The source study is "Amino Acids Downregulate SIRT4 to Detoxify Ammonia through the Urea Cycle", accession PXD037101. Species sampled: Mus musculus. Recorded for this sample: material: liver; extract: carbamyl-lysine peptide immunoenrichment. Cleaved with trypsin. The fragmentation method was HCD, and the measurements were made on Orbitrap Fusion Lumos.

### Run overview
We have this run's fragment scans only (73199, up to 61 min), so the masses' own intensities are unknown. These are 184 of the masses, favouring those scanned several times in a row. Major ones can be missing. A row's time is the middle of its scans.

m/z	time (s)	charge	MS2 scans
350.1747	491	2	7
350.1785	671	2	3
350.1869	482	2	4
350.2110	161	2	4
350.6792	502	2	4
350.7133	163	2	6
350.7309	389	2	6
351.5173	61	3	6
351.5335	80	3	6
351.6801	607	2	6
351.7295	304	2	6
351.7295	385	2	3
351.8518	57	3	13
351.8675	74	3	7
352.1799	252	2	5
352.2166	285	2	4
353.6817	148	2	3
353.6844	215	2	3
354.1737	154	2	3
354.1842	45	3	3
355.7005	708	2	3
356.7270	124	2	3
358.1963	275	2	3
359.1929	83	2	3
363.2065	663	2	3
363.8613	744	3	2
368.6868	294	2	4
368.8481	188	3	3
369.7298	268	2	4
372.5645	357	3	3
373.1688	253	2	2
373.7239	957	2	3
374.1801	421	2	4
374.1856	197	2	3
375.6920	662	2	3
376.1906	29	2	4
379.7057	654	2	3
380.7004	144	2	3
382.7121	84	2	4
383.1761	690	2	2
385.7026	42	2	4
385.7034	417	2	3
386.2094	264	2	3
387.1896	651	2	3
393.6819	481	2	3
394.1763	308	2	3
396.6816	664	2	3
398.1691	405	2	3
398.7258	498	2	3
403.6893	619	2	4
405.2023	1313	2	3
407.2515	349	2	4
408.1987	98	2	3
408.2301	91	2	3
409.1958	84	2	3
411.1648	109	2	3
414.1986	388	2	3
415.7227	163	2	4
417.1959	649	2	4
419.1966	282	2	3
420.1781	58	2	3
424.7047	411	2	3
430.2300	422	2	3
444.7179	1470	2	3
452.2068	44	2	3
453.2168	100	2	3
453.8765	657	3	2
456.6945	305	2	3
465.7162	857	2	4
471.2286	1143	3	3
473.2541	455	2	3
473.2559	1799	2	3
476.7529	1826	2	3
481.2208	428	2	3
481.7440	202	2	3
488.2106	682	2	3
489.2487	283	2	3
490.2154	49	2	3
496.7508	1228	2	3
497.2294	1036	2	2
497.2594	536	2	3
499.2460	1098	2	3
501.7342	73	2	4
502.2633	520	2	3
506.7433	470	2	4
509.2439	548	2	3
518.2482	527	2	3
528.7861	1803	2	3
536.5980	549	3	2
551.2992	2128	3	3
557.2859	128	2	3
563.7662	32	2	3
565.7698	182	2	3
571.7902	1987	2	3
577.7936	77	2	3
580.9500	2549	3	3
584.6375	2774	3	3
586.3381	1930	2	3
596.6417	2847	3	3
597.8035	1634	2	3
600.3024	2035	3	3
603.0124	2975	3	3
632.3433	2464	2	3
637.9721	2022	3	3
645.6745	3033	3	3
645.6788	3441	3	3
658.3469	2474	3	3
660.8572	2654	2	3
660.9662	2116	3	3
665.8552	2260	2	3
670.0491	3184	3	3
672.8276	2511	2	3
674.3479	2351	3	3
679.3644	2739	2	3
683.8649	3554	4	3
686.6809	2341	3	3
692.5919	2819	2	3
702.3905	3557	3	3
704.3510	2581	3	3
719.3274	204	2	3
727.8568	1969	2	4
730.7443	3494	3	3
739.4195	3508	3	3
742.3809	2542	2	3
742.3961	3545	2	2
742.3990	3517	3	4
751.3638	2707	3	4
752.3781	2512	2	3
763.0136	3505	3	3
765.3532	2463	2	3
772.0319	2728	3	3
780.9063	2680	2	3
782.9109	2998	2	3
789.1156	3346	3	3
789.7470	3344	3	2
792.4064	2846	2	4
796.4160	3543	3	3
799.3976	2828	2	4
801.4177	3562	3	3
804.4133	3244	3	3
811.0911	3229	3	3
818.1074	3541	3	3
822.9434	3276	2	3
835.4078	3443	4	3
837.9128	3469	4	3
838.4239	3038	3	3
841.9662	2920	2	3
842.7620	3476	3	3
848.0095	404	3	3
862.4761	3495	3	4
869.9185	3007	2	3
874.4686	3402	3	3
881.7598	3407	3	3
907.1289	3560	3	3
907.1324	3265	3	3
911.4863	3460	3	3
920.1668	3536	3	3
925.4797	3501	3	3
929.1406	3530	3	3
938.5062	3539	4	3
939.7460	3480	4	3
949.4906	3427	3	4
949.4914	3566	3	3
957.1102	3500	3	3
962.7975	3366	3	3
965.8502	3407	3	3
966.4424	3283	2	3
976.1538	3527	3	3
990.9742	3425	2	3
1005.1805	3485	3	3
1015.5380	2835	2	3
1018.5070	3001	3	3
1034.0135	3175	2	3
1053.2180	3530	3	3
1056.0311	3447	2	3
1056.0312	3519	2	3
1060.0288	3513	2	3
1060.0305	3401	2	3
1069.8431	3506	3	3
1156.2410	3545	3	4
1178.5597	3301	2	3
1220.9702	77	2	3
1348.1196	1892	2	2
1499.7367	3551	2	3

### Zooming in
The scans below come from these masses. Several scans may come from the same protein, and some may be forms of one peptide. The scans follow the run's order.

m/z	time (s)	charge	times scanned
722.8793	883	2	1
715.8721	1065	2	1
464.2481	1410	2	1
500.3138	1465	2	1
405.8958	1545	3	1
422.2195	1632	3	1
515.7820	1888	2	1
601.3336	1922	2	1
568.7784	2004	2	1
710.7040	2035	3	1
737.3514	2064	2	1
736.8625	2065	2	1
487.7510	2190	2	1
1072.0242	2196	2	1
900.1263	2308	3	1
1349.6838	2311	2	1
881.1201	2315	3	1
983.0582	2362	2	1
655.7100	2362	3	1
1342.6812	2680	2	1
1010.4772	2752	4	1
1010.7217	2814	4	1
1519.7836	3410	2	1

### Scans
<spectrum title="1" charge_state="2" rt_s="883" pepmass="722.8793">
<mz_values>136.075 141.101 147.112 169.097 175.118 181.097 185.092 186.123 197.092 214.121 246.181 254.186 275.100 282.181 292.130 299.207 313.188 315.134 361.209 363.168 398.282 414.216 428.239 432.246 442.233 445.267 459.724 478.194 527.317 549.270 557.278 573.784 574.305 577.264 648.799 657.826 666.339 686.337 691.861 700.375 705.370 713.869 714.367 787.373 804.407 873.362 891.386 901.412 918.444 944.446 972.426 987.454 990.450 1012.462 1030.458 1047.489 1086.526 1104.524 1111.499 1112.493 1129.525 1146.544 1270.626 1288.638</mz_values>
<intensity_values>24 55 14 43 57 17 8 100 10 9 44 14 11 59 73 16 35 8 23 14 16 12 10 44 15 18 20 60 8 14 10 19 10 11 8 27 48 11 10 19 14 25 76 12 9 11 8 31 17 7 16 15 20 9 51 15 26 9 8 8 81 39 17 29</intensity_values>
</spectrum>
Putative IDs:
- IK[+57.0215]VENTEENRR (likely)
From: Fructose-bisphosphate aldolase B (Aldob, Q91Y97), if the peptide is right
Annotation:
ion	m/z
y_1 +R	175.118
y_3 +NR	445.267
y_4 +E	574.305
y_6 +TE	804.407
y_7 +N	918.444
y_7^2	459.724
y_8 +E	1047.489
y_9 +V	1146.544
y_9^2	573.784
y_10^2 +K[+57.0215]	666.339
b_2 +IK[+57.0215]	299.207
b_3 +V	398.282
b_4 +E	527.317
b_10	1270.626
y_3-NH3	428.239
y_4-NH3	557.278
y_6-NH3	787.373
y_7-NH3	901.412
y_8-NH3	1030.458
y_9-NH3	1129.525
y_10-NH3^2	657.826
b_2-NH3	282.181
b_9-NH3^2	549.270
prec-H2O^2	713.869
prec-NH3^2	714.367

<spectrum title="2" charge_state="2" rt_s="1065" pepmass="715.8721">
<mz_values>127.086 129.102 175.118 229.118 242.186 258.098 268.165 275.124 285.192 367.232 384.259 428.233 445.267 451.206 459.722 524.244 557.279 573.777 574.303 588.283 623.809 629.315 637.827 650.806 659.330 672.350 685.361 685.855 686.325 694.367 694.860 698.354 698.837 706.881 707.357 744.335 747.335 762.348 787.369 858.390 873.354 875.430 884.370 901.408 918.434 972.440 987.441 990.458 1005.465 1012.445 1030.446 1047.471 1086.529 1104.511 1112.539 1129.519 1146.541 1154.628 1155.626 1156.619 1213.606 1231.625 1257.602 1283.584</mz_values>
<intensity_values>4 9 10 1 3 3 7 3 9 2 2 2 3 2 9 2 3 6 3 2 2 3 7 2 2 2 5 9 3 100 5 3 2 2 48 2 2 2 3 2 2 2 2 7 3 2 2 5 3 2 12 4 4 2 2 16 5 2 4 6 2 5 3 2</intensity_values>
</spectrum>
Putative IDs:
- IK[+43.0058]VENTEENRR (possible)
- [+43.0058]-IKVENTEENRR (possible)
The doubt is over which residue is modified.
From: Fructose-bisphosphate aldolase B (Aldob, Q91Y97)
Annotation for the first candidate:
ion	m/z
y_1 +R	175.118
y_3 +NR	445.267
y_4 +E	574.303
y_7 +NTE	918.434
y_7^2	459.722
y_8 +E	1047.471
y_8^2	524.244
y_9 +V	1146.541
y_9^2	573.777
y_10^2 +K[+43.0058]	659.330
b_2 +IK[+43.0058]	285.192
b_3 +V	384.259
y_3-NH3	428.233
y_4-NH3	557.279
y_5-NH3	686.325
y_6-NH3	787.369
y_7-NH3	901.408
y_7-NH3^2	451.206
y_8-NH3	1030.446
y_9-NH3	1129.519
y_10-NH3^2	650.806
b_2-NH3	268.165
b_3-NH3	367.232
prec-NH3^2	707.357
internal VE	229.118

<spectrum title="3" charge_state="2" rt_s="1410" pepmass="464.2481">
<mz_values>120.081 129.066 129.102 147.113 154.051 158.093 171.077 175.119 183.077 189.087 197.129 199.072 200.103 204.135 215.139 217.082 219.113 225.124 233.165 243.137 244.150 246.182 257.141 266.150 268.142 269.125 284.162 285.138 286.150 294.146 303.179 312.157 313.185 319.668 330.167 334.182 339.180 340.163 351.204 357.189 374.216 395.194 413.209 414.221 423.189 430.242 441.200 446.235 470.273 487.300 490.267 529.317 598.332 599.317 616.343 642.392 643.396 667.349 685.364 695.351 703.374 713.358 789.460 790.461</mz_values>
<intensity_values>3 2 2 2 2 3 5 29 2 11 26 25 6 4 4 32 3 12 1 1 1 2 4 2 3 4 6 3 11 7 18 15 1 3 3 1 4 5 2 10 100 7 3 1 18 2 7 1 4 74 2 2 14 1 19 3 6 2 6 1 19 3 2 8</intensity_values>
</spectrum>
Putative IDs:
- E[-18.0106]LSEIAQR (possible)
- ELS[-18.0106]EIAQR (possible)
The doubt is over which residue is modified.
From: Fructose-bisphosphate aldolase B (Aldob, Q91Y97)
Annotation for the first candidate:
ion	m/z
y_1 +R	175.119
y_2 +Q	303.179
y_3 +A	374.216
y_4 +I	487.300
y_5 +E	616.343
y_6 +S	703.374
b_2 +E[-18.0106]L	225.124
b_3 +S	312.157
b_4 +E	441.200
y_1-NH3	158.093
y_2-NH3	286.150
y_3-NH3	357.189
y_4-NH3	470.273
y_5-H2O	598.332
y_5-NH3	599.317
y_6-H2O	685.364
b_3-H2O	294.146
b_4-H2O	423.189
a_2	197.129
a_3	284.162
internal SE-CO	189.087
internal SE-H2O	199.072
internal AQ	200.103
internal SE	217.082
internal LSE	330.167

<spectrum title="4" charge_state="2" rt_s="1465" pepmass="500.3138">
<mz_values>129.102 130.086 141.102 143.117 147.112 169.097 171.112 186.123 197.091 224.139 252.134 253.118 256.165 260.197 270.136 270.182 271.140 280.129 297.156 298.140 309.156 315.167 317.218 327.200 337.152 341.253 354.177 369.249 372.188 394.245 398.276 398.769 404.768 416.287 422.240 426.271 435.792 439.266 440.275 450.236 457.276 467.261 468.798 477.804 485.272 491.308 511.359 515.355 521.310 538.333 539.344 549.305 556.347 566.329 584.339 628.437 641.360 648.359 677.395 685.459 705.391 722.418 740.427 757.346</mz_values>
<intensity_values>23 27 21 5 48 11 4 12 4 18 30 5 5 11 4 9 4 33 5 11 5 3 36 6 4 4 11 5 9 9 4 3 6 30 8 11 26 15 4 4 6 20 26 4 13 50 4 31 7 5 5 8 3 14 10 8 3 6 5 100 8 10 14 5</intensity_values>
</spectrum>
Putative IDs:
- EK[+57.0215]GIVVGIK (likely)
From: Fructose-bisphosphate aldolase B (Aldob, Q91Y97), if the peptide is right
Annotation:
ion	m/z
y_1 +K	147.112
y_2 +I	260.197
y_3 +G	317.218
y_4 +V	416.287
y_5 +V	515.355
y_6 +I	628.437
y_7 +G	685.459
y_8^2 +K[+57.0215]	435.792
b_2 +EK[+57.0215]	315.167
b_3 +G	372.188
b_4 +I	485.272
b_5 +V	584.339
b_7 +VG	740.427
y_1-H2O	129.102
y_1-NH3	130.086
y_4-H2O	398.276
b_2-H2O	297.156
b_2-NH3	298.140
b_3-H2O	354.177
b_4-H2O	467.261
b_5-H2O	566.329
b_7-H2O	722.418
a_4	457.276
a_5	556.347
prec-H2O^2	491.308
internal GI-CO	143.117
internal GI	171.112
internal VVG	256.165
internal GIV	270.182
internal GIVV	369.249

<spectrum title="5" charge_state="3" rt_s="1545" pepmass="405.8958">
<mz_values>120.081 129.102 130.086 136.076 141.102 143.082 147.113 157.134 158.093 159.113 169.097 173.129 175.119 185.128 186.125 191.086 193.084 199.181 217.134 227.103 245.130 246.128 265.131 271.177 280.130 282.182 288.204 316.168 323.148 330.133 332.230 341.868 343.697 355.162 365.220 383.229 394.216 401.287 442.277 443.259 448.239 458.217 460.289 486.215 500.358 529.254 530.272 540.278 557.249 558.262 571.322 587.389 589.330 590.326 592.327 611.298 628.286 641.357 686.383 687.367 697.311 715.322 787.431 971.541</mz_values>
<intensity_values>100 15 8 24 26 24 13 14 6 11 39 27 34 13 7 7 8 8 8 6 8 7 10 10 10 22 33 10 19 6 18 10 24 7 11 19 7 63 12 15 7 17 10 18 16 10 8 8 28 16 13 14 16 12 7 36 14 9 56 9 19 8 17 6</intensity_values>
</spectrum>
Putative IDs:
- FPALTPEQK[+57.0215]K (probable)
From: Fructose-bisphosphate aldolase B (Aldob, Q91Y97)
Annotation:
ion	m/z
y_1 +K	147.113
y_2 +K[+57.0215]	332.230
y_3 +Q	460.289
y_4 +E	589.330
y_5 +P	686.383
y_5^2	343.697
y_6 +T	787.431
y_6^2	394.216
y_8 +AL	971.541
b_2 +FP	245.130
b_3 +A	316.168
y_1-H2O	129.102
y_1-NH3	130.086
y_3-H2O	442.277
y_3-NH3	443.259
y_4-H2O	571.322
a_2	217.134
internal PAL	282.182
internal PEQ	355.162
internal PALT	383.229
internal PEQK[+57.0215]	540.278
imm. F	120.081

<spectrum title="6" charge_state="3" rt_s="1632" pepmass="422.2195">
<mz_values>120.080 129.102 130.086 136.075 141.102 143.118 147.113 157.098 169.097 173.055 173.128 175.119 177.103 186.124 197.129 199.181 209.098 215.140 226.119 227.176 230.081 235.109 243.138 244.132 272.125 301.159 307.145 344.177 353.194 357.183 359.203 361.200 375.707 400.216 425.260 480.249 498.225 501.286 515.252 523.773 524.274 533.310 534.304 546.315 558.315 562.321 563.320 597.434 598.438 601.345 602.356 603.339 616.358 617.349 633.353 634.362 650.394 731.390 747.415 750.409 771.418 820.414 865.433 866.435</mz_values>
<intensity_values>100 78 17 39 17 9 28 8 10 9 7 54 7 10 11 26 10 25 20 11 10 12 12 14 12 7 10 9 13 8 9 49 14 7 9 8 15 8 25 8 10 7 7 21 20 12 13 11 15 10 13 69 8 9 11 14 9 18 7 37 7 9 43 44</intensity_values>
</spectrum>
Putative IDs:
- KDGVDFGK[+57.0215]WR (probable)
From: Fructose-bisphosphate aldolase B (Aldob, Q91Y97)
Annotation:
ion	m/z
y_1 +R	175.119
y_2 +W	361.200
y_3 +K[+57.0215]	546.315
y_4 +G	603.339
y_5 +F	750.409
y_5^2	375.707
y_6 +D	865.433
b_2 +KD	244.132
b_4 +GV	400.216
b_5 +D	515.252
y_2-NH3	344.177
b_2-H2O	226.119
b_5-NH3	498.225
internal GV-CO	129.102
internal GV	157.098
internal DG	173.055
internal DGV	272.125
imm. F	120.080
y_6 M+1	866.435

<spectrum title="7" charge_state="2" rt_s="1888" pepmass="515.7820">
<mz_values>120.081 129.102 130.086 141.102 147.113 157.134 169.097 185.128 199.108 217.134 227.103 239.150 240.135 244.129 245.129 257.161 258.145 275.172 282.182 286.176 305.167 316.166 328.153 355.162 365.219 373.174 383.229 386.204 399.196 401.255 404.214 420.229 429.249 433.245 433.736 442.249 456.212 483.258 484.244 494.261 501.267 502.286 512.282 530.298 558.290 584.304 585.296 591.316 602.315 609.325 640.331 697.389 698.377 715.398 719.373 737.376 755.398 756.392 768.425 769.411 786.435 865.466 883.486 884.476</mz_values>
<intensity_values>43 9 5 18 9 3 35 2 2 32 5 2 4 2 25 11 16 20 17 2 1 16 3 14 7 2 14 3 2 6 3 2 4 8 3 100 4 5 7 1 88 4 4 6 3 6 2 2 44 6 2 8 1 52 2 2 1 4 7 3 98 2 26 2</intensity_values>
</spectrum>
Relative to scan 5, this peptide measures about 185.12 Da lighter. The peaks in common include that scan's b_2, b_3 and y_1. Shifted by that mass: that scan's y_3 to 275.172 (y_2 here), y_4 to 404.214 (y_3 here), y_5 to 501.267 (y_4 here), y_6 to 602.315 (y_5 here), y_8 to 786.435 (y_7 here).
Putative IDs:
- FPALTPEQK (confident)
From: Fructose-bisphosphate aldolase B (Aldob, Q91Y97)
Annotation:
ion	m/z
y_1 +K	147.113
y_2 +Q	275.172
y_3 +E	404.214
y_4 +P	501.267
y_5 +T	602.315
y_6 +L	715.398
y_7 +A	786.435
y_8 +P	883.486
y_8^2	442.249
b_2 +FP	245.129
b_3 +A	316.166
b_4 +L	429.249
b_5 +T	530.298
b_7 +PE	756.392
y_1-H2O	129.102
y_1-NH3	130.086
y_2-H2O	257.161
y_2-NH3	258.145
y_3-H2O	386.204
y_4-H2O	483.258
y_4-NH3	484.244
y_5-H2O	584.304
y_6-H2O	697.389
y_6-NH3	698.377
y_7-H2O	768.425
y_7-NH3	769.411
y_8-H2O^2	433.245
y_8-NH3^2	433.736
b_5-H2O	512.282
a_2	217.134
a_4	401.255
internal PA-CO	141.102
internal AL-CO	157.134
internal PA	169.097
internal AL	185.128
internal TP	199.108
internal PE	227.103
internal PAL	282.182
internal ALT	286.176
internal TPE	328.153
internal PEQ	355.162
internal PALT	383.229
internal TPEQ	456.212
internal PALTPE	609.325
imm. F	120.081

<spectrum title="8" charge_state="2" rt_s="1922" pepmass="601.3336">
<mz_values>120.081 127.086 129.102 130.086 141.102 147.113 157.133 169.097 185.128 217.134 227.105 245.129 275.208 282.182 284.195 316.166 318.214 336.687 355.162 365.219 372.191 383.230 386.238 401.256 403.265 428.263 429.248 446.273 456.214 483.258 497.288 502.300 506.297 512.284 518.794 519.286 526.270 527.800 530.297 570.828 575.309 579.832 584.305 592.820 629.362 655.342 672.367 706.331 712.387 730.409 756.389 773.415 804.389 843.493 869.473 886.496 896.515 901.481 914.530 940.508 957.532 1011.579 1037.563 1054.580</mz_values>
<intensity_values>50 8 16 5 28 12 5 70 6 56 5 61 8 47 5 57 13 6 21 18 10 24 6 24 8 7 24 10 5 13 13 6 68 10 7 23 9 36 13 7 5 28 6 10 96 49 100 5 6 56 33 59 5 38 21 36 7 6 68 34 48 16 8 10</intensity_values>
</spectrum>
Relative to scan 5, the neutral mass is about 14.01 Da lighter. The peaks in common include that scan's b_2, b_3 and y_1. Shifted by that mass, divided by the ion's charge: scan 5's y_2 to 318.214, y_3 to 446.273, y_4 to 575.309, y_5 to 672.367, y_5^2 to 336.687.
Putative IDs:
- FPALTPEQK[+43.0058]K (probable)
From: Fructose-bisphosphate aldolase B (Aldob, Q91Y97)
Annotation:
ion	m/z
y_1 +K	147.113
y_2 +K[+43.0058]	318.214
y_3 +Q	446.273
y_4 +E	575.309
y_5 +P	672.367
y_5^2	336.687
y_6 +T	773.415
y_7 +L	886.496
y_8 +A	957.532
y_9 +P	1054.580
y_9^2	527.800
b_2 +FP	245.129
b_3 +A	316.166
b_4 +L	429.248
b_5 +T	530.297
b_7 +PE	756.389
y_1-H2O	129.102
y_1-NH3	130.086
y_3-H2O	428.263
y_5-NH3	655.342
y_7-NH3	869.473
y_8-NH3	940.508
y_9-NH3	1037.563
y_9-H2O^2	518.794
y_9-NH3^2	519.286
b_5-H2O	512.284
a_2	217.134
a_4	401.256
a_5	502.300
prec-NH3^2	592.820
internal PA-CO	141.102
internal AL-CO	157.133
internal PA	169.097
internal AL	185.128
internal PAL	282.182
internal PEQ	355.162
internal PALT	383.230
imm. F	120.081

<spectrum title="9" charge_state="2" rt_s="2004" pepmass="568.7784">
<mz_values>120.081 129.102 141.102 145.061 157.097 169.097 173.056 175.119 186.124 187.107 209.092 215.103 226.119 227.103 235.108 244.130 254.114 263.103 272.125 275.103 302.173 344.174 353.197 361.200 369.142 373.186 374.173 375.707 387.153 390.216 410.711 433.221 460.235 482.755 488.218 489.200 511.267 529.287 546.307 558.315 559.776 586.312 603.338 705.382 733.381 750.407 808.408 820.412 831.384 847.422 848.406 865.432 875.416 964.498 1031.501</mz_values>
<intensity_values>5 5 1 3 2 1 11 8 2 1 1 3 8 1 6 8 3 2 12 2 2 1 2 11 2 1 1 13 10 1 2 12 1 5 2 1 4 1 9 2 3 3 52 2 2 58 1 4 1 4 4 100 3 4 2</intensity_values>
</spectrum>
Compared with scan 6, the neutral mass is about 128.09 Da lighter. Shared peaks include scan 6's y_1, y_2, y_4, y_5, y_5^2 and y_6. Shifted by that mass: scan 6's b_4 to 272.125 (b_3 here), b_5 to 387.153 (b_4 here).
Putative IDs:
- DGVDFGK[+57.0215]WR (likely)
From: Fructose-bisphosphate aldolase B (Aldob, Q91Y97), if the peptide is right
Annotation:
ion	m/z
y_1 +R	175.119
y_2 +W	361.200
y_4 +GK[+57.0215]	603.338
y_4^2	302.173
y_5 +F	750.407
y_5^2	375.707
y_6 +D	865.432
y_6^2	433.221
y_7 +V	964.498
y_7^2	482.755
y_8^2 +G	511.267
b_2 +DG	173.056
b_3 +V	272.125
b_4 +D	387.153
y_2-NH3	344.174
y_3-NH3	529.287
y_4-NH3	586.312
y_5-NH3	733.381
y_6-H2O	847.422
y_6-NH3	848.406
b_3-H2O	254.114
b_4-H2O	369.142
a_2	145.061
a_3	244.130
prec-H2O^2	559.776
internal GV-CO	129.102
internal GV	157.097
internal VD-CO	187.107
internal VD	215.103
internal DF-CO	235.108
internal DF	263.103
internal FGK[+57.0215]	390.216
imm. F	120.081

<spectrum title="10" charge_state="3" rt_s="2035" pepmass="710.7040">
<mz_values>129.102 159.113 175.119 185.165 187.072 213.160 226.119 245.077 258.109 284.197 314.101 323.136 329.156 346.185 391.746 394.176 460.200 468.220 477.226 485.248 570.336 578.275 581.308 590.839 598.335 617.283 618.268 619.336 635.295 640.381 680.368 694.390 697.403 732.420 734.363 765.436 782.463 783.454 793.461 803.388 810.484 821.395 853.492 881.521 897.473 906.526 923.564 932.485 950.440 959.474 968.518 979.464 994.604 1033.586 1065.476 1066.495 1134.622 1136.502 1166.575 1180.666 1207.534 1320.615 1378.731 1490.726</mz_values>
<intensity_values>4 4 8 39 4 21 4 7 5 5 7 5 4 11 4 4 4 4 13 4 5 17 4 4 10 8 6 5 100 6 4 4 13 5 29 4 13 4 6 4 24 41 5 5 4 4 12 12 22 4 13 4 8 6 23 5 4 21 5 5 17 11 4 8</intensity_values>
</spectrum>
Putative IDs:
- IVANGK[+57.0215]GILAADESVGTMGNR (likely)
From: Fructose-bisphosphate aldolase B (Aldob, Q91Y97), if the peptide is right
Annotation:
ion	m/z
y_1 +R	175.119
y_3 +GN	346.185
y_4 +M	477.226
y_5 +T	578.275
y_6 +G	635.295
y_7 +V	734.363
y_8 +S	821.395
y_9 +E	950.440
y_10 +D	1065.476
y_11 +A	1136.502
y_12 +A	1207.534
y_13 +L	1320.615
y_15 +GI	1490.726
y_19^2	959.474
b_2 +IV	213.160
b_3 +A	284.197
b_6 +NGK[+57.0215]	640.381
b_7 +G	697.403
b_8 +I	810.484
b_9 +L	923.564
b_10 +A	994.604
b_12 +AD	1180.666
b_12^2	590.839
y_3-NH3	329.156
y_4-NH3	460.200
y_6-H2O	617.283
y_6-NH3	618.268
y_8-H2O	803.388
b_7-NH3	680.368
b_8-NH3	793.461
b_14-H2O	1378.731
a_2	185.165
internal AD	187.072
internal DE	245.077
internal AAD	258.109

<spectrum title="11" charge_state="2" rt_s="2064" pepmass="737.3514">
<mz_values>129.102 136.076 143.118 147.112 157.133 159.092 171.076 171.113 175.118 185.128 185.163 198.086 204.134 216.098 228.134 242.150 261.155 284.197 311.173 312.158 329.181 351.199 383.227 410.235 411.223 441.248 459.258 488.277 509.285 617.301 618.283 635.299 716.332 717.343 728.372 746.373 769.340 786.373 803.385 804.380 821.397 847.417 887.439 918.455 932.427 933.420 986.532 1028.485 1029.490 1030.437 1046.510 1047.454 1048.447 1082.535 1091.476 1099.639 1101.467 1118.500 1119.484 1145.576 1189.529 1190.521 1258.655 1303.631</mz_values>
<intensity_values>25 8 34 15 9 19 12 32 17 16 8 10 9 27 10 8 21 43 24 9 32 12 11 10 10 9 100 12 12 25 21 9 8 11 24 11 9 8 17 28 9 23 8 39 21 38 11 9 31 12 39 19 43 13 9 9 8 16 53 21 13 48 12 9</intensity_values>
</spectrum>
Putative IDs: not identified

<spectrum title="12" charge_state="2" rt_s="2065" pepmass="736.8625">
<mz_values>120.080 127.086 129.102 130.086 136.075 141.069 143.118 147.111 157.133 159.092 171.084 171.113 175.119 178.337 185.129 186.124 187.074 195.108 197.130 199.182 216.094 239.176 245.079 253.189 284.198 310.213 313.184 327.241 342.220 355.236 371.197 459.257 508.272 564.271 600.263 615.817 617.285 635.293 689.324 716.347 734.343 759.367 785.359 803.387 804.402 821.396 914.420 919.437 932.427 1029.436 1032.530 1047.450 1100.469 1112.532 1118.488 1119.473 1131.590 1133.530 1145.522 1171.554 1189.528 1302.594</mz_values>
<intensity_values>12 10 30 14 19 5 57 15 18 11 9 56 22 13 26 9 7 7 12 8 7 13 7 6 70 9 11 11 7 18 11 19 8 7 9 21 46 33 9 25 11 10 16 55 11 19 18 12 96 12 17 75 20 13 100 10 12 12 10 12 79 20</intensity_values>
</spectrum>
Putative IDs: none found

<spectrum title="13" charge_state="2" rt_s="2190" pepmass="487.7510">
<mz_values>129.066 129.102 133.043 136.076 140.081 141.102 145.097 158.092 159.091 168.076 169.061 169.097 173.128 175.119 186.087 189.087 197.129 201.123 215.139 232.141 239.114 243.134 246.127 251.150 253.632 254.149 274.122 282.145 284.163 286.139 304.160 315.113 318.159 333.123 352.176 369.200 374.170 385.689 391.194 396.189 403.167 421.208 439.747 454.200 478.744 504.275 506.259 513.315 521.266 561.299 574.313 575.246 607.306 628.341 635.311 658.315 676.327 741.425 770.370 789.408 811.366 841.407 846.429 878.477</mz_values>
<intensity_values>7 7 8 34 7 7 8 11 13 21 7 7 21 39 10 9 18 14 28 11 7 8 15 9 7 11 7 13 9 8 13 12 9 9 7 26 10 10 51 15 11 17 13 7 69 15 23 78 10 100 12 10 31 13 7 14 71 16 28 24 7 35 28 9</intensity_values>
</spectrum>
Putative IDs:
- QGLDGLSER (confident)
From: Fructose-bisphosphate aldolase B (Aldob, Q91Y97) (or a close relative)
Annotation:
ion	m/z
y_1 +R	175.119
y_2 +E	304.160
y_3 +S	391.194
y_4 +L	504.275
y_5 +G	561.299
y_6 +D	676.327
y_7 +L	789.408
y_8 +G	846.429
b_2 +QG	186.087
y_3-NH3	374.170
y_6-H2O	658.315
b_2-H2O	168.076
b_2-NH3	169.061
b_3-NH3	282.145
b_4-H2O	396.189
b_5-NH3	454.200
a_2	158.092
prec-H2O^2	478.744
internal LS-CO	173.128
internal LS	201.123
internal GLD	286.139

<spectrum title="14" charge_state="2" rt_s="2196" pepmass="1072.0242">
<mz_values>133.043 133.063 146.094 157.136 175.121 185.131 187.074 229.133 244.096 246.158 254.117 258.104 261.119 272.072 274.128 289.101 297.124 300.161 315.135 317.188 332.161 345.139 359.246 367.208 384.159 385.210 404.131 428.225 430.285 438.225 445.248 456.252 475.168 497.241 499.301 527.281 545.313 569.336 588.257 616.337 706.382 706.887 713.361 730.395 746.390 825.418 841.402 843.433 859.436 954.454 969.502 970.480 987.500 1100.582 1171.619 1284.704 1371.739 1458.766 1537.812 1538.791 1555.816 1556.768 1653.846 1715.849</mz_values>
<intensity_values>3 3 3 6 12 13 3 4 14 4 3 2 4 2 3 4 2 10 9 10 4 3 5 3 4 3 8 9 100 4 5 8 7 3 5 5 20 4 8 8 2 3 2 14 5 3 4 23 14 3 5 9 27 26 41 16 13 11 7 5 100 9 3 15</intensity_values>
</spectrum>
Putative IDs:
- IADQC[+57.0215]PSSLAIQENAN[+0.9840]ALAR (confident)
From: Fructose-bisphosphate aldolase B (Aldob, Q91Y97)
Annotation:
ion	m/z
y_1 +R	175.121
y_2 +A	246.158
y_3 +L	359.246
y_4 +A	430.285
y_5 +N[+0.9840]	545.313
y_6 +A	616.337
y_7 +N	730.395
y_8 +E	859.436
y_9 +Q	987.500
y_10 +I	1100.582
y_11 +A	1171.619
y_12 +L	1284.704
y_13 +S	1371.739
y_14 +S	1458.766
y_15 +P	1555.816
y_16 +C[+57.0215]	1715.849
b_2 +IA	185.131
b_3 +D	300.161
b_4 +Q	428.225
b_5 +C[+57.0215]	588.257
y_2-NH3	229.133
y_7-NH3	713.361
y_9-H2O	969.502
y_9-NH3	970.480
y_15-H2O	1537.812
y_15-NH3	1538.791
b_9-H2O	954.454
a_2	157.136
internal AD	187.074
internal DQ	244.096
internal QC[+57.0215]	289.101
internal ADQ	315.135
internal PSSL	385.210
internal DQC[+57.0215]	404.131
internal PSSLA	456.252
internal ADQC[+57.0215]	475.168
internal PSSLAI	569.336
imm. C(cam)	133.043

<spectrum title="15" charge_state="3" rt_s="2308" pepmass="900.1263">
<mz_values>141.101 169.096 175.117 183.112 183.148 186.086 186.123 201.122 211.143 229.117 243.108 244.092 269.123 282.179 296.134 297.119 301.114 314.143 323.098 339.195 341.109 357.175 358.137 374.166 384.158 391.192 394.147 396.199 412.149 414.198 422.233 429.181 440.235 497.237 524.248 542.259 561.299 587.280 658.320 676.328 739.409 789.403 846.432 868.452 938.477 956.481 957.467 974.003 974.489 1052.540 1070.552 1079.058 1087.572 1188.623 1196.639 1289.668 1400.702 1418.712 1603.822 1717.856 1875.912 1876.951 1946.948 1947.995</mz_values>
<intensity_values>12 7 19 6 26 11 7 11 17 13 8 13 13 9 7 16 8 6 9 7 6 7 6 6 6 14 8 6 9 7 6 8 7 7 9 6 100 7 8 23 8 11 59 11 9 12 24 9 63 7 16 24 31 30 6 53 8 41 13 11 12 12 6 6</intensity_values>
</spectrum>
Compared with scan 13, the neutral mass is about 1723.87 Da heavier. Shared peaks include scan 13's y_1, y_3, y_5, y_6, y_7 and y_8.
Putative IDs:
- LDQGGAPLAGTNK[+57.0215]ETTIQGLDGLSER (probable)
From: Fructose-bisphosphate aldolase B (Aldob, Q91Y97)
Annotation:
ion	m/z
y_1 +R	175.117
y_3 +SE	391.192
y_5 +GL	561.299
y_6 +D	676.328
y_7 +L	789.403
y_8 +G	846.432
y_9 +Q	974.489
y_10 +I	1087.572
y_11 +T	1188.623
y_12 +T	1289.668
y_13 +E	1418.712
y_14 +K[+57.0215]	1603.822
y_15 +N	1717.856
y_17 +GT	1875.912
y_17^2	938.477
y_18 +A	1946.948
y_18^2	974.003
y_20^2 +PL	1079.058
b_2 +LD	229.117
b_3 +Q	357.175
b_4 +G	414.198
b_6 +GA	542.259
y_3-NH3	374.166
y_6-H2O	658.320
y_9-H2O	956.481
y_9-NH3	957.467
y_10-NH3	1070.552
y_13-H2O	1400.702
b_6-H2O	524.248
a_2	201.122
internal AP-CO	141.101
internal AP	169.096
internal PL-CO	183.148
internal QG	186.086
internal PL	211.143
internal QGG	243.108
internal DQ	244.092
internal APL	282.179
internal DQG	301.114
internal QGGA	314.143
internal DQGG	358.137

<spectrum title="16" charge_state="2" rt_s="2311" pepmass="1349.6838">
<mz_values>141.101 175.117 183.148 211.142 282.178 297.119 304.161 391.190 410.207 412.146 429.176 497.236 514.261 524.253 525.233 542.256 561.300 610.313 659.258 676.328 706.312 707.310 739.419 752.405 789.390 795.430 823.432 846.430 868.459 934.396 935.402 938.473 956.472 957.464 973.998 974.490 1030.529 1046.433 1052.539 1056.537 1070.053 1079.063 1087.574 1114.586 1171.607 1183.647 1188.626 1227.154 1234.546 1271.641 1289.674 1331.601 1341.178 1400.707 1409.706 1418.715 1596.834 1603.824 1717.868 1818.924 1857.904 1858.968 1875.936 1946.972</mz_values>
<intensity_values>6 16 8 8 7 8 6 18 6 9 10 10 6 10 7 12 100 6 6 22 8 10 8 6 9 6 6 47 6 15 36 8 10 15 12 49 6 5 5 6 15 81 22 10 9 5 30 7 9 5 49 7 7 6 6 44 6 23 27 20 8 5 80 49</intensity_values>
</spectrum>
The same neutral mass as scan 15, at another charge and at about the same time. Recurring here: that scan's y_13, y_14, y_15, y_17, y_17^2, y_18, y_18^2 and y_20^2.
Putative IDs:
- LDQGGAPLAGTNK[+57.0215]ETTIQGLDGLSER (probable)
From: Fructose-bisphosphate aldolase B (Aldob, Q91Y97)
Annotation:
ion	m/z
y_1 +R	175.117
y_2 +E	304.161
y_3 +S	391.190
y_5 +GL	561.300
y_6 +D	676.328
y_8 +GL	846.430
y_9 +Q	974.490
y_10 +I	1087.574
y_11 +T	1188.626
y_12 +T	1289.674
y_13 +E	1418.715
y_14 +K[+57.0215]	1603.824
y_15 +N	1717.868
y_16 +T	1818.924
y_17 +G	1875.936
y_17^2	938.473
y_18 +A	1946.972
y_18^2	973.998
y_19^2 +L	1030.529
y_20^2 +P	1079.063
y_21^2 +A	1114.586
y_23^2 +GG	1171.607
b_6	542.256
b_8 +PL	752.405
b_9 +A	823.432
b_14	1409.706
y_9-H2O	956.472
y_9-NH3	957.464
y_12-H2O	1271.641
y_13-H2O	1400.707
y_17-H2O	1857.904
y_20-H2O^2	1070.053
b_6-H2O	524.253
b_6-NH3	525.233
a_6	514.261
prec-NH3^2	1341.178

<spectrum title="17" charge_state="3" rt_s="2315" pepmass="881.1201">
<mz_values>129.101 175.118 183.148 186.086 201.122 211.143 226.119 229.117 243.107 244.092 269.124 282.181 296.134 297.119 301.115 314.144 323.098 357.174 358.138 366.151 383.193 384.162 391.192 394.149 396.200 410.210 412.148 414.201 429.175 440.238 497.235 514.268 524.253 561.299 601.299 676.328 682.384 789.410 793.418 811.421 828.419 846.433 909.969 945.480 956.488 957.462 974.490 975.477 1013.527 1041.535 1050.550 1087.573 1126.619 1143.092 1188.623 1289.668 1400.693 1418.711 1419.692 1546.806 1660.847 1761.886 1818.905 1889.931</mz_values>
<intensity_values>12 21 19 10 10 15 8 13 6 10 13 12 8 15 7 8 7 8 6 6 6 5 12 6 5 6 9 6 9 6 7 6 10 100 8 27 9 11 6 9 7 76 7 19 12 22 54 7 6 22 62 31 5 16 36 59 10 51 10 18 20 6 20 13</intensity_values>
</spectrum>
Against scan 16, the neutral mass is about 57.01 Da lighter. Shared peaks include scan 16's y_5, y_6, y_8, y_9, y_10, y_11, y_12 and y_13. Moved by the same mass, divided by the ion's charge: that scan's y_14 to 1546.806, y_15 to 1660.847, y_16 to 1761.886, y_17 to 1818.905, y_17^2 to 909.969.
Putative IDs:
- LDQGGAPLAGTNKETTIQGLDGLSER (confident)
From: Fructose-bisphosphate aldolase B (Aldob, Q91Y97)
Annotation:
ion	m/z
y_1 +R	175.118
y_3 +SE	391.192
y_5 +GL	561.299
y_6 +D	676.328
y_7 +L	789.410
y_8 +G	846.433
y_9 +Q	974.490
y_10 +I	1087.573
y_11 +T	1188.623
y_12 +T	1289.668
y_13 +E	1418.711
y_14 +K	1546.806
y_15 +N	1660.847
y_16 +T	1761.886
y_17 +G	1818.905
y_17^2	909.969
y_18 +A	1889.931
y_18^2	945.480
y_20^2 +PL	1050.550
y_23^2 +GGA	1143.092
b_2 +LD	229.117
b_3 +Q	357.174
b_4 +G	414.201
y_8-H2O	828.419
y_9-H2O	956.488
y_9-NH3	957.462
y_13-H2O	1400.693
y_20-H2O^2	1041.535
b_6-H2O	524.253
a_2	201.122
internal PL-CO	183.148
internal QG	186.086
internal PL	211.143
internal GAP	226.119
internal QGG	243.107
internal DQ	244.092
internal APL	282.181
internal DQG	301.115
internal QGGA	314.144
internal DQGG	358.138

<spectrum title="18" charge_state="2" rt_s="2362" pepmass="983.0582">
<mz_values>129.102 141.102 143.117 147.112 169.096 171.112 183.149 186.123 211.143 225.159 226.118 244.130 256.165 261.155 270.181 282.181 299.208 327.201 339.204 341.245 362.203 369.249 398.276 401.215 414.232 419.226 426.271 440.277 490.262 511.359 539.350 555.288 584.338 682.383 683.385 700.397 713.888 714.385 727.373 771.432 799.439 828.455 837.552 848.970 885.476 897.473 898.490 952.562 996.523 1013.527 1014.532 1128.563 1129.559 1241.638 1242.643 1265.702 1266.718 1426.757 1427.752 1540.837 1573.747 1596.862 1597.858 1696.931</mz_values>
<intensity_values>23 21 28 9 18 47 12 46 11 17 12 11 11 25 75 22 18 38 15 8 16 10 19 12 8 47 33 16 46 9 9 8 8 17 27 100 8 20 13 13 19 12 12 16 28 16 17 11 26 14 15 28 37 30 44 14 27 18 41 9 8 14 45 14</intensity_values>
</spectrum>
Putative IDs:
- GIVVGIK[+57.0215]LDQGGAPLAGTNK (probable)
From: Fructose-bisphosphate aldolase B (Aldob, Q91Y97)
Annotation:
ion	m/z
y_1 +K	147.112
y_2 +N	261.155
y_3 +T	362.203
y_4 +G	419.226
y_5 +A	490.262
y_7 +PL	700.397
y_8 +A	771.432
y_9 +G	828.455
y_10 +G	885.476
y_11 +Q	1013.527
y_12 +D	1128.563
y_13 +L	1241.638
y_14 +K[+57.0215]	1426.757
y_14^2	713.888
y_16 +GI	1596.862
b_2 +GI	171.112
b_3 +V	270.181
b_4 +V	369.249
b_5 +G	426.271
b_6 +I	539.350
b_8 +K[+57.0215]L	837.552
b_13	1265.702
y_1-H2O	129.102
y_2-NH3	244.130
y_4-H2O	401.215
y_7-H2O	682.383
a_2	143.117
a_5	398.276
a_6	511.359
internal AP-CO	141.102
internal AP	169.096
internal PL-CO	183.149
internal PL	211.143
internal GAP	226.118
internal VVG	256.165
internal APL	282.181
internal IK[+57.0215]	299.208
internal GAPL	339.204
internal K[+57.0215]LD	414.232
y_11 M+1	1014.532
y_12 M+1	1129.559
y_13 M+1	1242.643

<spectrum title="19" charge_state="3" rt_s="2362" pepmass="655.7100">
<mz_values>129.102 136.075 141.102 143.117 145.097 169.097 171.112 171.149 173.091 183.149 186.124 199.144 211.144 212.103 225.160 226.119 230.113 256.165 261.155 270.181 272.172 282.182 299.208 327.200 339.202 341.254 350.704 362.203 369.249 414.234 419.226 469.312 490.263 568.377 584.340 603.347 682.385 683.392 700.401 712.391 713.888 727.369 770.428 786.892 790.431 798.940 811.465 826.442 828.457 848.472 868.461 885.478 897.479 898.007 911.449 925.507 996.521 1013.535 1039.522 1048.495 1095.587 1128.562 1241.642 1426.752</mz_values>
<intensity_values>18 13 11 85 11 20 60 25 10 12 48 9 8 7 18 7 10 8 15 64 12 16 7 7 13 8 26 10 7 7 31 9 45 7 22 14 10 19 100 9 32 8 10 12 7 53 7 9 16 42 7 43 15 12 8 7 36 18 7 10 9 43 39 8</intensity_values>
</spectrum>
Same neutral mass as scan 18, in a different charge state and at about the same time. Shared peaks include scan 18's y_7, y_9, y_10, y_11, y_12, y_13, y_14 and y_14^2.
Putative IDs:
- GIVVGIK[+57.0215]LDQGGAPLAGTNK (probable)
From: Fructose-bisphosphate aldolase B (Aldob, Q91Y97)
Annotation:
ion	m/z
y_2 +NK	261.155
y_3 +T	362.203
y_4 +G	419.226
y_5 +A	490.263
y_6 +L	603.347
y_7 +P	700.401
y_7^2	350.704
y_9 +GA	828.457
y_10 +G	885.478
y_11 +Q	1013.535
y_12 +D	1128.562
y_13 +L	1241.642
y_14 +K[+57.0215]	1426.752
y_14^2	713.888
y_15^2 +I	770.428
y_16^2 +G	798.940
y_17^2 +V	848.472
y_18^2 +V	898.007
b_2 +GI	171.112
b_3 +V	270.181
b_4 +V	369.249
y_1-H2O	129.102
y_3-NH3^2	173.091
y_7-H2O	682.385
y_10-NH3	868.461
y_16-NH3^2	790.431
a_2	143.117
a_4	341.254
internal AP-CO	141.102
internal AP	169.097
internal VV-CO	171.149
internal PL-CO	183.149
internal VV	199.144
internal PL	211.144
internal AGT-H2O	212.103
internal GAP	226.119
internal AGT	230.113
internal VVG	256.165
internal APL	282.182
internal IK[+57.0215]	299.208
internal GAPL	339.202
internal K[+57.0215]LD	414.234
internal GIK[+57.0215]L	469.312

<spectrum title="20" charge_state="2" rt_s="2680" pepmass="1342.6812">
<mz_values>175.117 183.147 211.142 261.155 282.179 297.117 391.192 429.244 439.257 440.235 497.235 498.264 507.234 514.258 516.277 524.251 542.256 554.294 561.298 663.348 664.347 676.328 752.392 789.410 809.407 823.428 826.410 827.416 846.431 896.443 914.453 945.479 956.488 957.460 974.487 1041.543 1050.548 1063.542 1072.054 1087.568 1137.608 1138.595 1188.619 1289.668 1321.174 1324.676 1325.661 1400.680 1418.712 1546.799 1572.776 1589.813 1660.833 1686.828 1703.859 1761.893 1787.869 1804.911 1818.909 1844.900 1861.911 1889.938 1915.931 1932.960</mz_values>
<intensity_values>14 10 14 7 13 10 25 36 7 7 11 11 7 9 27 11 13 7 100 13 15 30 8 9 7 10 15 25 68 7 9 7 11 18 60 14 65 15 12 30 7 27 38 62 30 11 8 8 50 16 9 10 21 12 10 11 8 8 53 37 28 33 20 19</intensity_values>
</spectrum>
Relative to scan 16, this peptide measures about 14.01 Da lighter. The peaks in common include that scan's y_5, y_6, y_8, y_9, y_10, y_11, y_12 and y_13. Moved by the same mass: that scan's y_14 to 1589.813, y_15 to 1703.859, y_16 to 1804.911, y_17 to 1861.911, y_18 to 1932.960.
Putative IDs:
- LDQGGAPLAGTNK[+43.0058]ETTIQGLDGLSER (probable)
From: Fructose-bisphosphate aldolase B (Aldob, Q91Y97)
Annotation:
ion	m/z
y_1 +R	175.117
y_3 +SE	391.192
y_5 +GL	561.298
y_6 +D	676.328
y_7 +L	789.410
y_8 +G	846.431
y_9 +Q	974.487
y_10 +I	1087.568
y_11 +T	1188.619
y_12 +T	1289.668
y_13 +E	1418.712
y_14 +K[+43.0058]	1589.813
y_15 +N	1703.859
y_16 +T	1804.911
y_17 +G	1861.911
y_18 +A	1932.960
y_20^2 +PL	1072.054
b_6	542.256
b_8 +PL	752.392
b_9 +A	823.428
y_9-H2O	956.488
y_9-NH3	957.460
y_14-NH3	1572.776
y_15-NH3	1686.828
y_16-NH3	1787.869
y_17-NH3	1844.900
y_18-NH3	1915.931
y_20-NH3^2	1063.542
b_6-H2O	524.251
a_6	514.258
internal PL-CO	183.147
internal PL	211.142
internal APL	282.179
internal PLAGTN	554.294

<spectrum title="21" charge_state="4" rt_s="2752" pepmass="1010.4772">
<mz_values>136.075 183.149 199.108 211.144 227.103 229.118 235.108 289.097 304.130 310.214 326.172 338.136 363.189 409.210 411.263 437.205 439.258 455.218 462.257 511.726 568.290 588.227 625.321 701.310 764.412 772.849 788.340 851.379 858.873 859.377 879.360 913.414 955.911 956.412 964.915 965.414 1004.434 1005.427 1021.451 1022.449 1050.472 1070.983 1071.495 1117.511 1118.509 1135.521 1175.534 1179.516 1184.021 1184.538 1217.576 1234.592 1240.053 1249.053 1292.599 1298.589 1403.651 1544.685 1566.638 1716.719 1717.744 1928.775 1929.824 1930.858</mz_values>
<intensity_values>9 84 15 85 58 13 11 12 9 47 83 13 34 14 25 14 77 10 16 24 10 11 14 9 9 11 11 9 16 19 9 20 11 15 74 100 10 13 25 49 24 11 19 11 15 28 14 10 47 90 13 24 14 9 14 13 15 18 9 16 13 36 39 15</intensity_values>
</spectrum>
Putative IDs:
- YASIC[+57.0215]QQNGLVPIVEPEVLPDGDHDLEHC[+57.0215]QYVSEK (confident)
From: Fructose-bisphosphate aldolase B (Aldob, Q91Y97)
Annotation:
ion	m/z
y_3 +SEK	363.189
y_4 +V	462.257
y_5 +Y	625.321
y_7 +C[+57.0215]Q	913.414
y_8 +H	1050.472
y_9 +E	1179.516
y_10 +L	1292.599
y_12 +HD	1544.685
y_12^2	772.849
y_14 +GD	1716.719
y_14^2	858.873
y_16^2 +PD	964.915
y_17^2 +L	1021.451
y_18^2 +V	1070.983
y_20^2 +PE	1184.021
b_2 +YA	235.108
b_7	851.379
b_8 +N	965.414
b_9 +G	1022.449
b_10 +L	1135.521
b_11 +V	1234.592
y_16-H2O^2	955.911
y_16-NH3^2	956.412
y_20-NH3^2	1175.534
y_21-NH3^2	1240.053
b_3-H2O	304.130
b_9-H2O	1004.434
b_9-NH3	1005.427
b_10-H2O	1117.511
b_10-NH3	1118.509
b_11-NH3	1217.576
internal PI-CO	183.149
internal EP-CO	199.108
internal PI	211.144
internal EP	227.103
internal VE	229.118
internal C[+57.0215]Q	289.097
internal LVP	310.214
internal VEP	326.172
internal PIVE	439.258
internal VEPE	455.218
imm. Y	136.075
y_14^2 M+1	859.377

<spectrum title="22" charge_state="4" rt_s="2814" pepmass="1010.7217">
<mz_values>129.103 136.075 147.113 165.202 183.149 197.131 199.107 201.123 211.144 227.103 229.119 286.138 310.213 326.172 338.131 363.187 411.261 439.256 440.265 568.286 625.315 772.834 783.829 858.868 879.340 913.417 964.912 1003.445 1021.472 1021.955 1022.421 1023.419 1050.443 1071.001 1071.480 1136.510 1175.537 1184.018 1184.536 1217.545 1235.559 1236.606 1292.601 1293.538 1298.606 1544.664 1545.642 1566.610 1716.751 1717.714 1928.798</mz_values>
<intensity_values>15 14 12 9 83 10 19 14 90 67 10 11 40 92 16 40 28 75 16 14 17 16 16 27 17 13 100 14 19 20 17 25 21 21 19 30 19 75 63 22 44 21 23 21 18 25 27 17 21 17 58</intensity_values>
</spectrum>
Relative to scan 21, the neutral mass is about 0.98 Da heavier. The peaks in common include that scan's y_10, y_12, y_12^2, y_14, y_14^2, y_16^2, y_18^2 and y_20^2. Shifted by that mass: that scan's b_9 to 1023.419, b_10 to 1136.510, b_11 to 1235.559.
Putative IDs:
- YASIC[+57.0215]QQN[+0.9840]GLVPIVEPEVLPDGDHDLEHC[+57.0215]QYVSEK (likely)
- YASIC[+57.0215]Q[+0.9840]QNGLVPIVEPEVLPDGDHDLEHC[+57.0215]QYVSEK (unlikely)
- YASIC[+57.0215]QQ[+0.9840]NGLVPIVEPEVLPDGDHDLEHC[+57.0215]QYVSEK (unlikely)
The doubt is over which residue is modified.
From: Fructose-bisphosphate aldolase B (Aldob, Q91Y97)
Annotation for the first candidate:
ion	m/z
y_1 +K	147.113
y_3 +SE	363.187
y_5 +YV	625.315
y_7 +C[+57.0215]Q	913.417
y_10 +LEH	1292.601
y_12 +HD	1544.664
y_12^2	772.834
y_14 +GD	1716.751
y_14^2	858.868
y_16 +PD	1928.798
y_16^2	964.912
y_18^2 +VL	1071.001
y_20^2 +PE	1184.018
b_9	1023.419
b_10 +L	1136.510
b_11 +V	1235.559
b_34^3	1298.606
y_1-H2O	129.103
y_20-NH3^2	1175.537
b_11-H2O	1217.545
internal PI-CO	183.149
internal VP	197.131
internal EP-CO	199.107
internal SI	201.123
internal PI	211.144
internal EP	227.103
internal VE	229.119
internal N[+0.9840]GL	286.138
internal LVP	310.213
internal VEP	326.172
internal PIVE	439.256
imm. Y	136.075

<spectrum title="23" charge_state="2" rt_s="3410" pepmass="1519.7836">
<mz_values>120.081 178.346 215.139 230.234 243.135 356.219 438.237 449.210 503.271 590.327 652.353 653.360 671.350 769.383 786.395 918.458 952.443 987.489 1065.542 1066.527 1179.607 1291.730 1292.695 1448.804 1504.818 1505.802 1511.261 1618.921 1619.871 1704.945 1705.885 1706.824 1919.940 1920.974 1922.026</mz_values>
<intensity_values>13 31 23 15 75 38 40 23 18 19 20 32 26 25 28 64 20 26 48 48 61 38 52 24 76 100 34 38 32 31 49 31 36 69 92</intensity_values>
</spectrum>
Putative IDs: no confident match

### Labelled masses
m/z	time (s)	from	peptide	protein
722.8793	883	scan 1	IK[+57.0215]VENTEENRR (uncertain)	Aldob, if the peptide is right
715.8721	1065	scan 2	IK[+43.0058]VENTEENRR (site uncertain)	Aldob
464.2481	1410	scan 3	E[-18.0106]LSEIAQR (site uncertain)	Aldob
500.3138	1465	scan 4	EK[+57.0215]GIVVGIK (uncertain)	Aldob, if the peptide is right
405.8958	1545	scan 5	FPALTPEQK[+57.0215]K	Aldob
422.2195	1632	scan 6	KDGVDFGK[+57.0215]WR	Aldob
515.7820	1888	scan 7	FPALTPEQK	Aldob
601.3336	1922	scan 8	FPALTPEQK[+43.0058]K	Aldob
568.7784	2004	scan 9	DGVDFGK[+57.0215]WR (uncertain)	Aldob, if the peptide is right
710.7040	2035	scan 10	IVANGK[+57.0215]GILAADESVGTMGNR (uncertain)	Aldob, if the peptide is right
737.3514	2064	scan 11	unknown	-
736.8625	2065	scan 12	unknown	-
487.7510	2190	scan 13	QGLDGLSER	Aldob (or a close relative)
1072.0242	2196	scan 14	IADQC[+57.0215]PSSLAIQENAN[+0.9840]ALAR	Aldob
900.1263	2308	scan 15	LDQGGAPLAGTNK[+57.0215]ETTIQGLDGLSER	Aldob
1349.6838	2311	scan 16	LDQGGAPLAGTNK[+57.0215]ETTIQGLDGLSER	Aldob
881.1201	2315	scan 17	LDQGGAPLAGTNKETTIQGLDGLSER	Aldob
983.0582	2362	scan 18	GIVVGIK[+57.0215]LDQGGAPLAGTNK	Aldob
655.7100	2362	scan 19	GIVVGIK[+57.0215]LDQGGAPLAGTNK	Aldob
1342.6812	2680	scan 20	LDQGGAPLAGTNK[+43.0058]ETTIQGLDGLSER	Aldob
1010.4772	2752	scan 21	YASIC[+57.0215]QQNGLVPIVEPEVLPDGDHDLEHC[+57.0215]QYVSEK	Aldob
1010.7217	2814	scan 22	YASIC[+57.0215]QQN[+0.9840]GLVPIVEPEVLPDGDHDLEHC[+57.0215]QYVSEK (site uncertain)	Aldob
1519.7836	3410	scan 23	unknown	-

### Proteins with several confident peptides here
- Scans 2, 3, 5, 6, 7, 8, 13, 14, 15, 16, 17, 18, 19, 20, 21 and 22: 10 peptides of Fructose-bisphosphate aldolase B (Aldob, Q91Y97). These scans cover residues 5-22, 47-57, 102-134, 140-149 and 154-208 of its 364 residues. 1 of the peptides could also come from a close relative. Scans 1, 4, 9 and 10 may belong here too.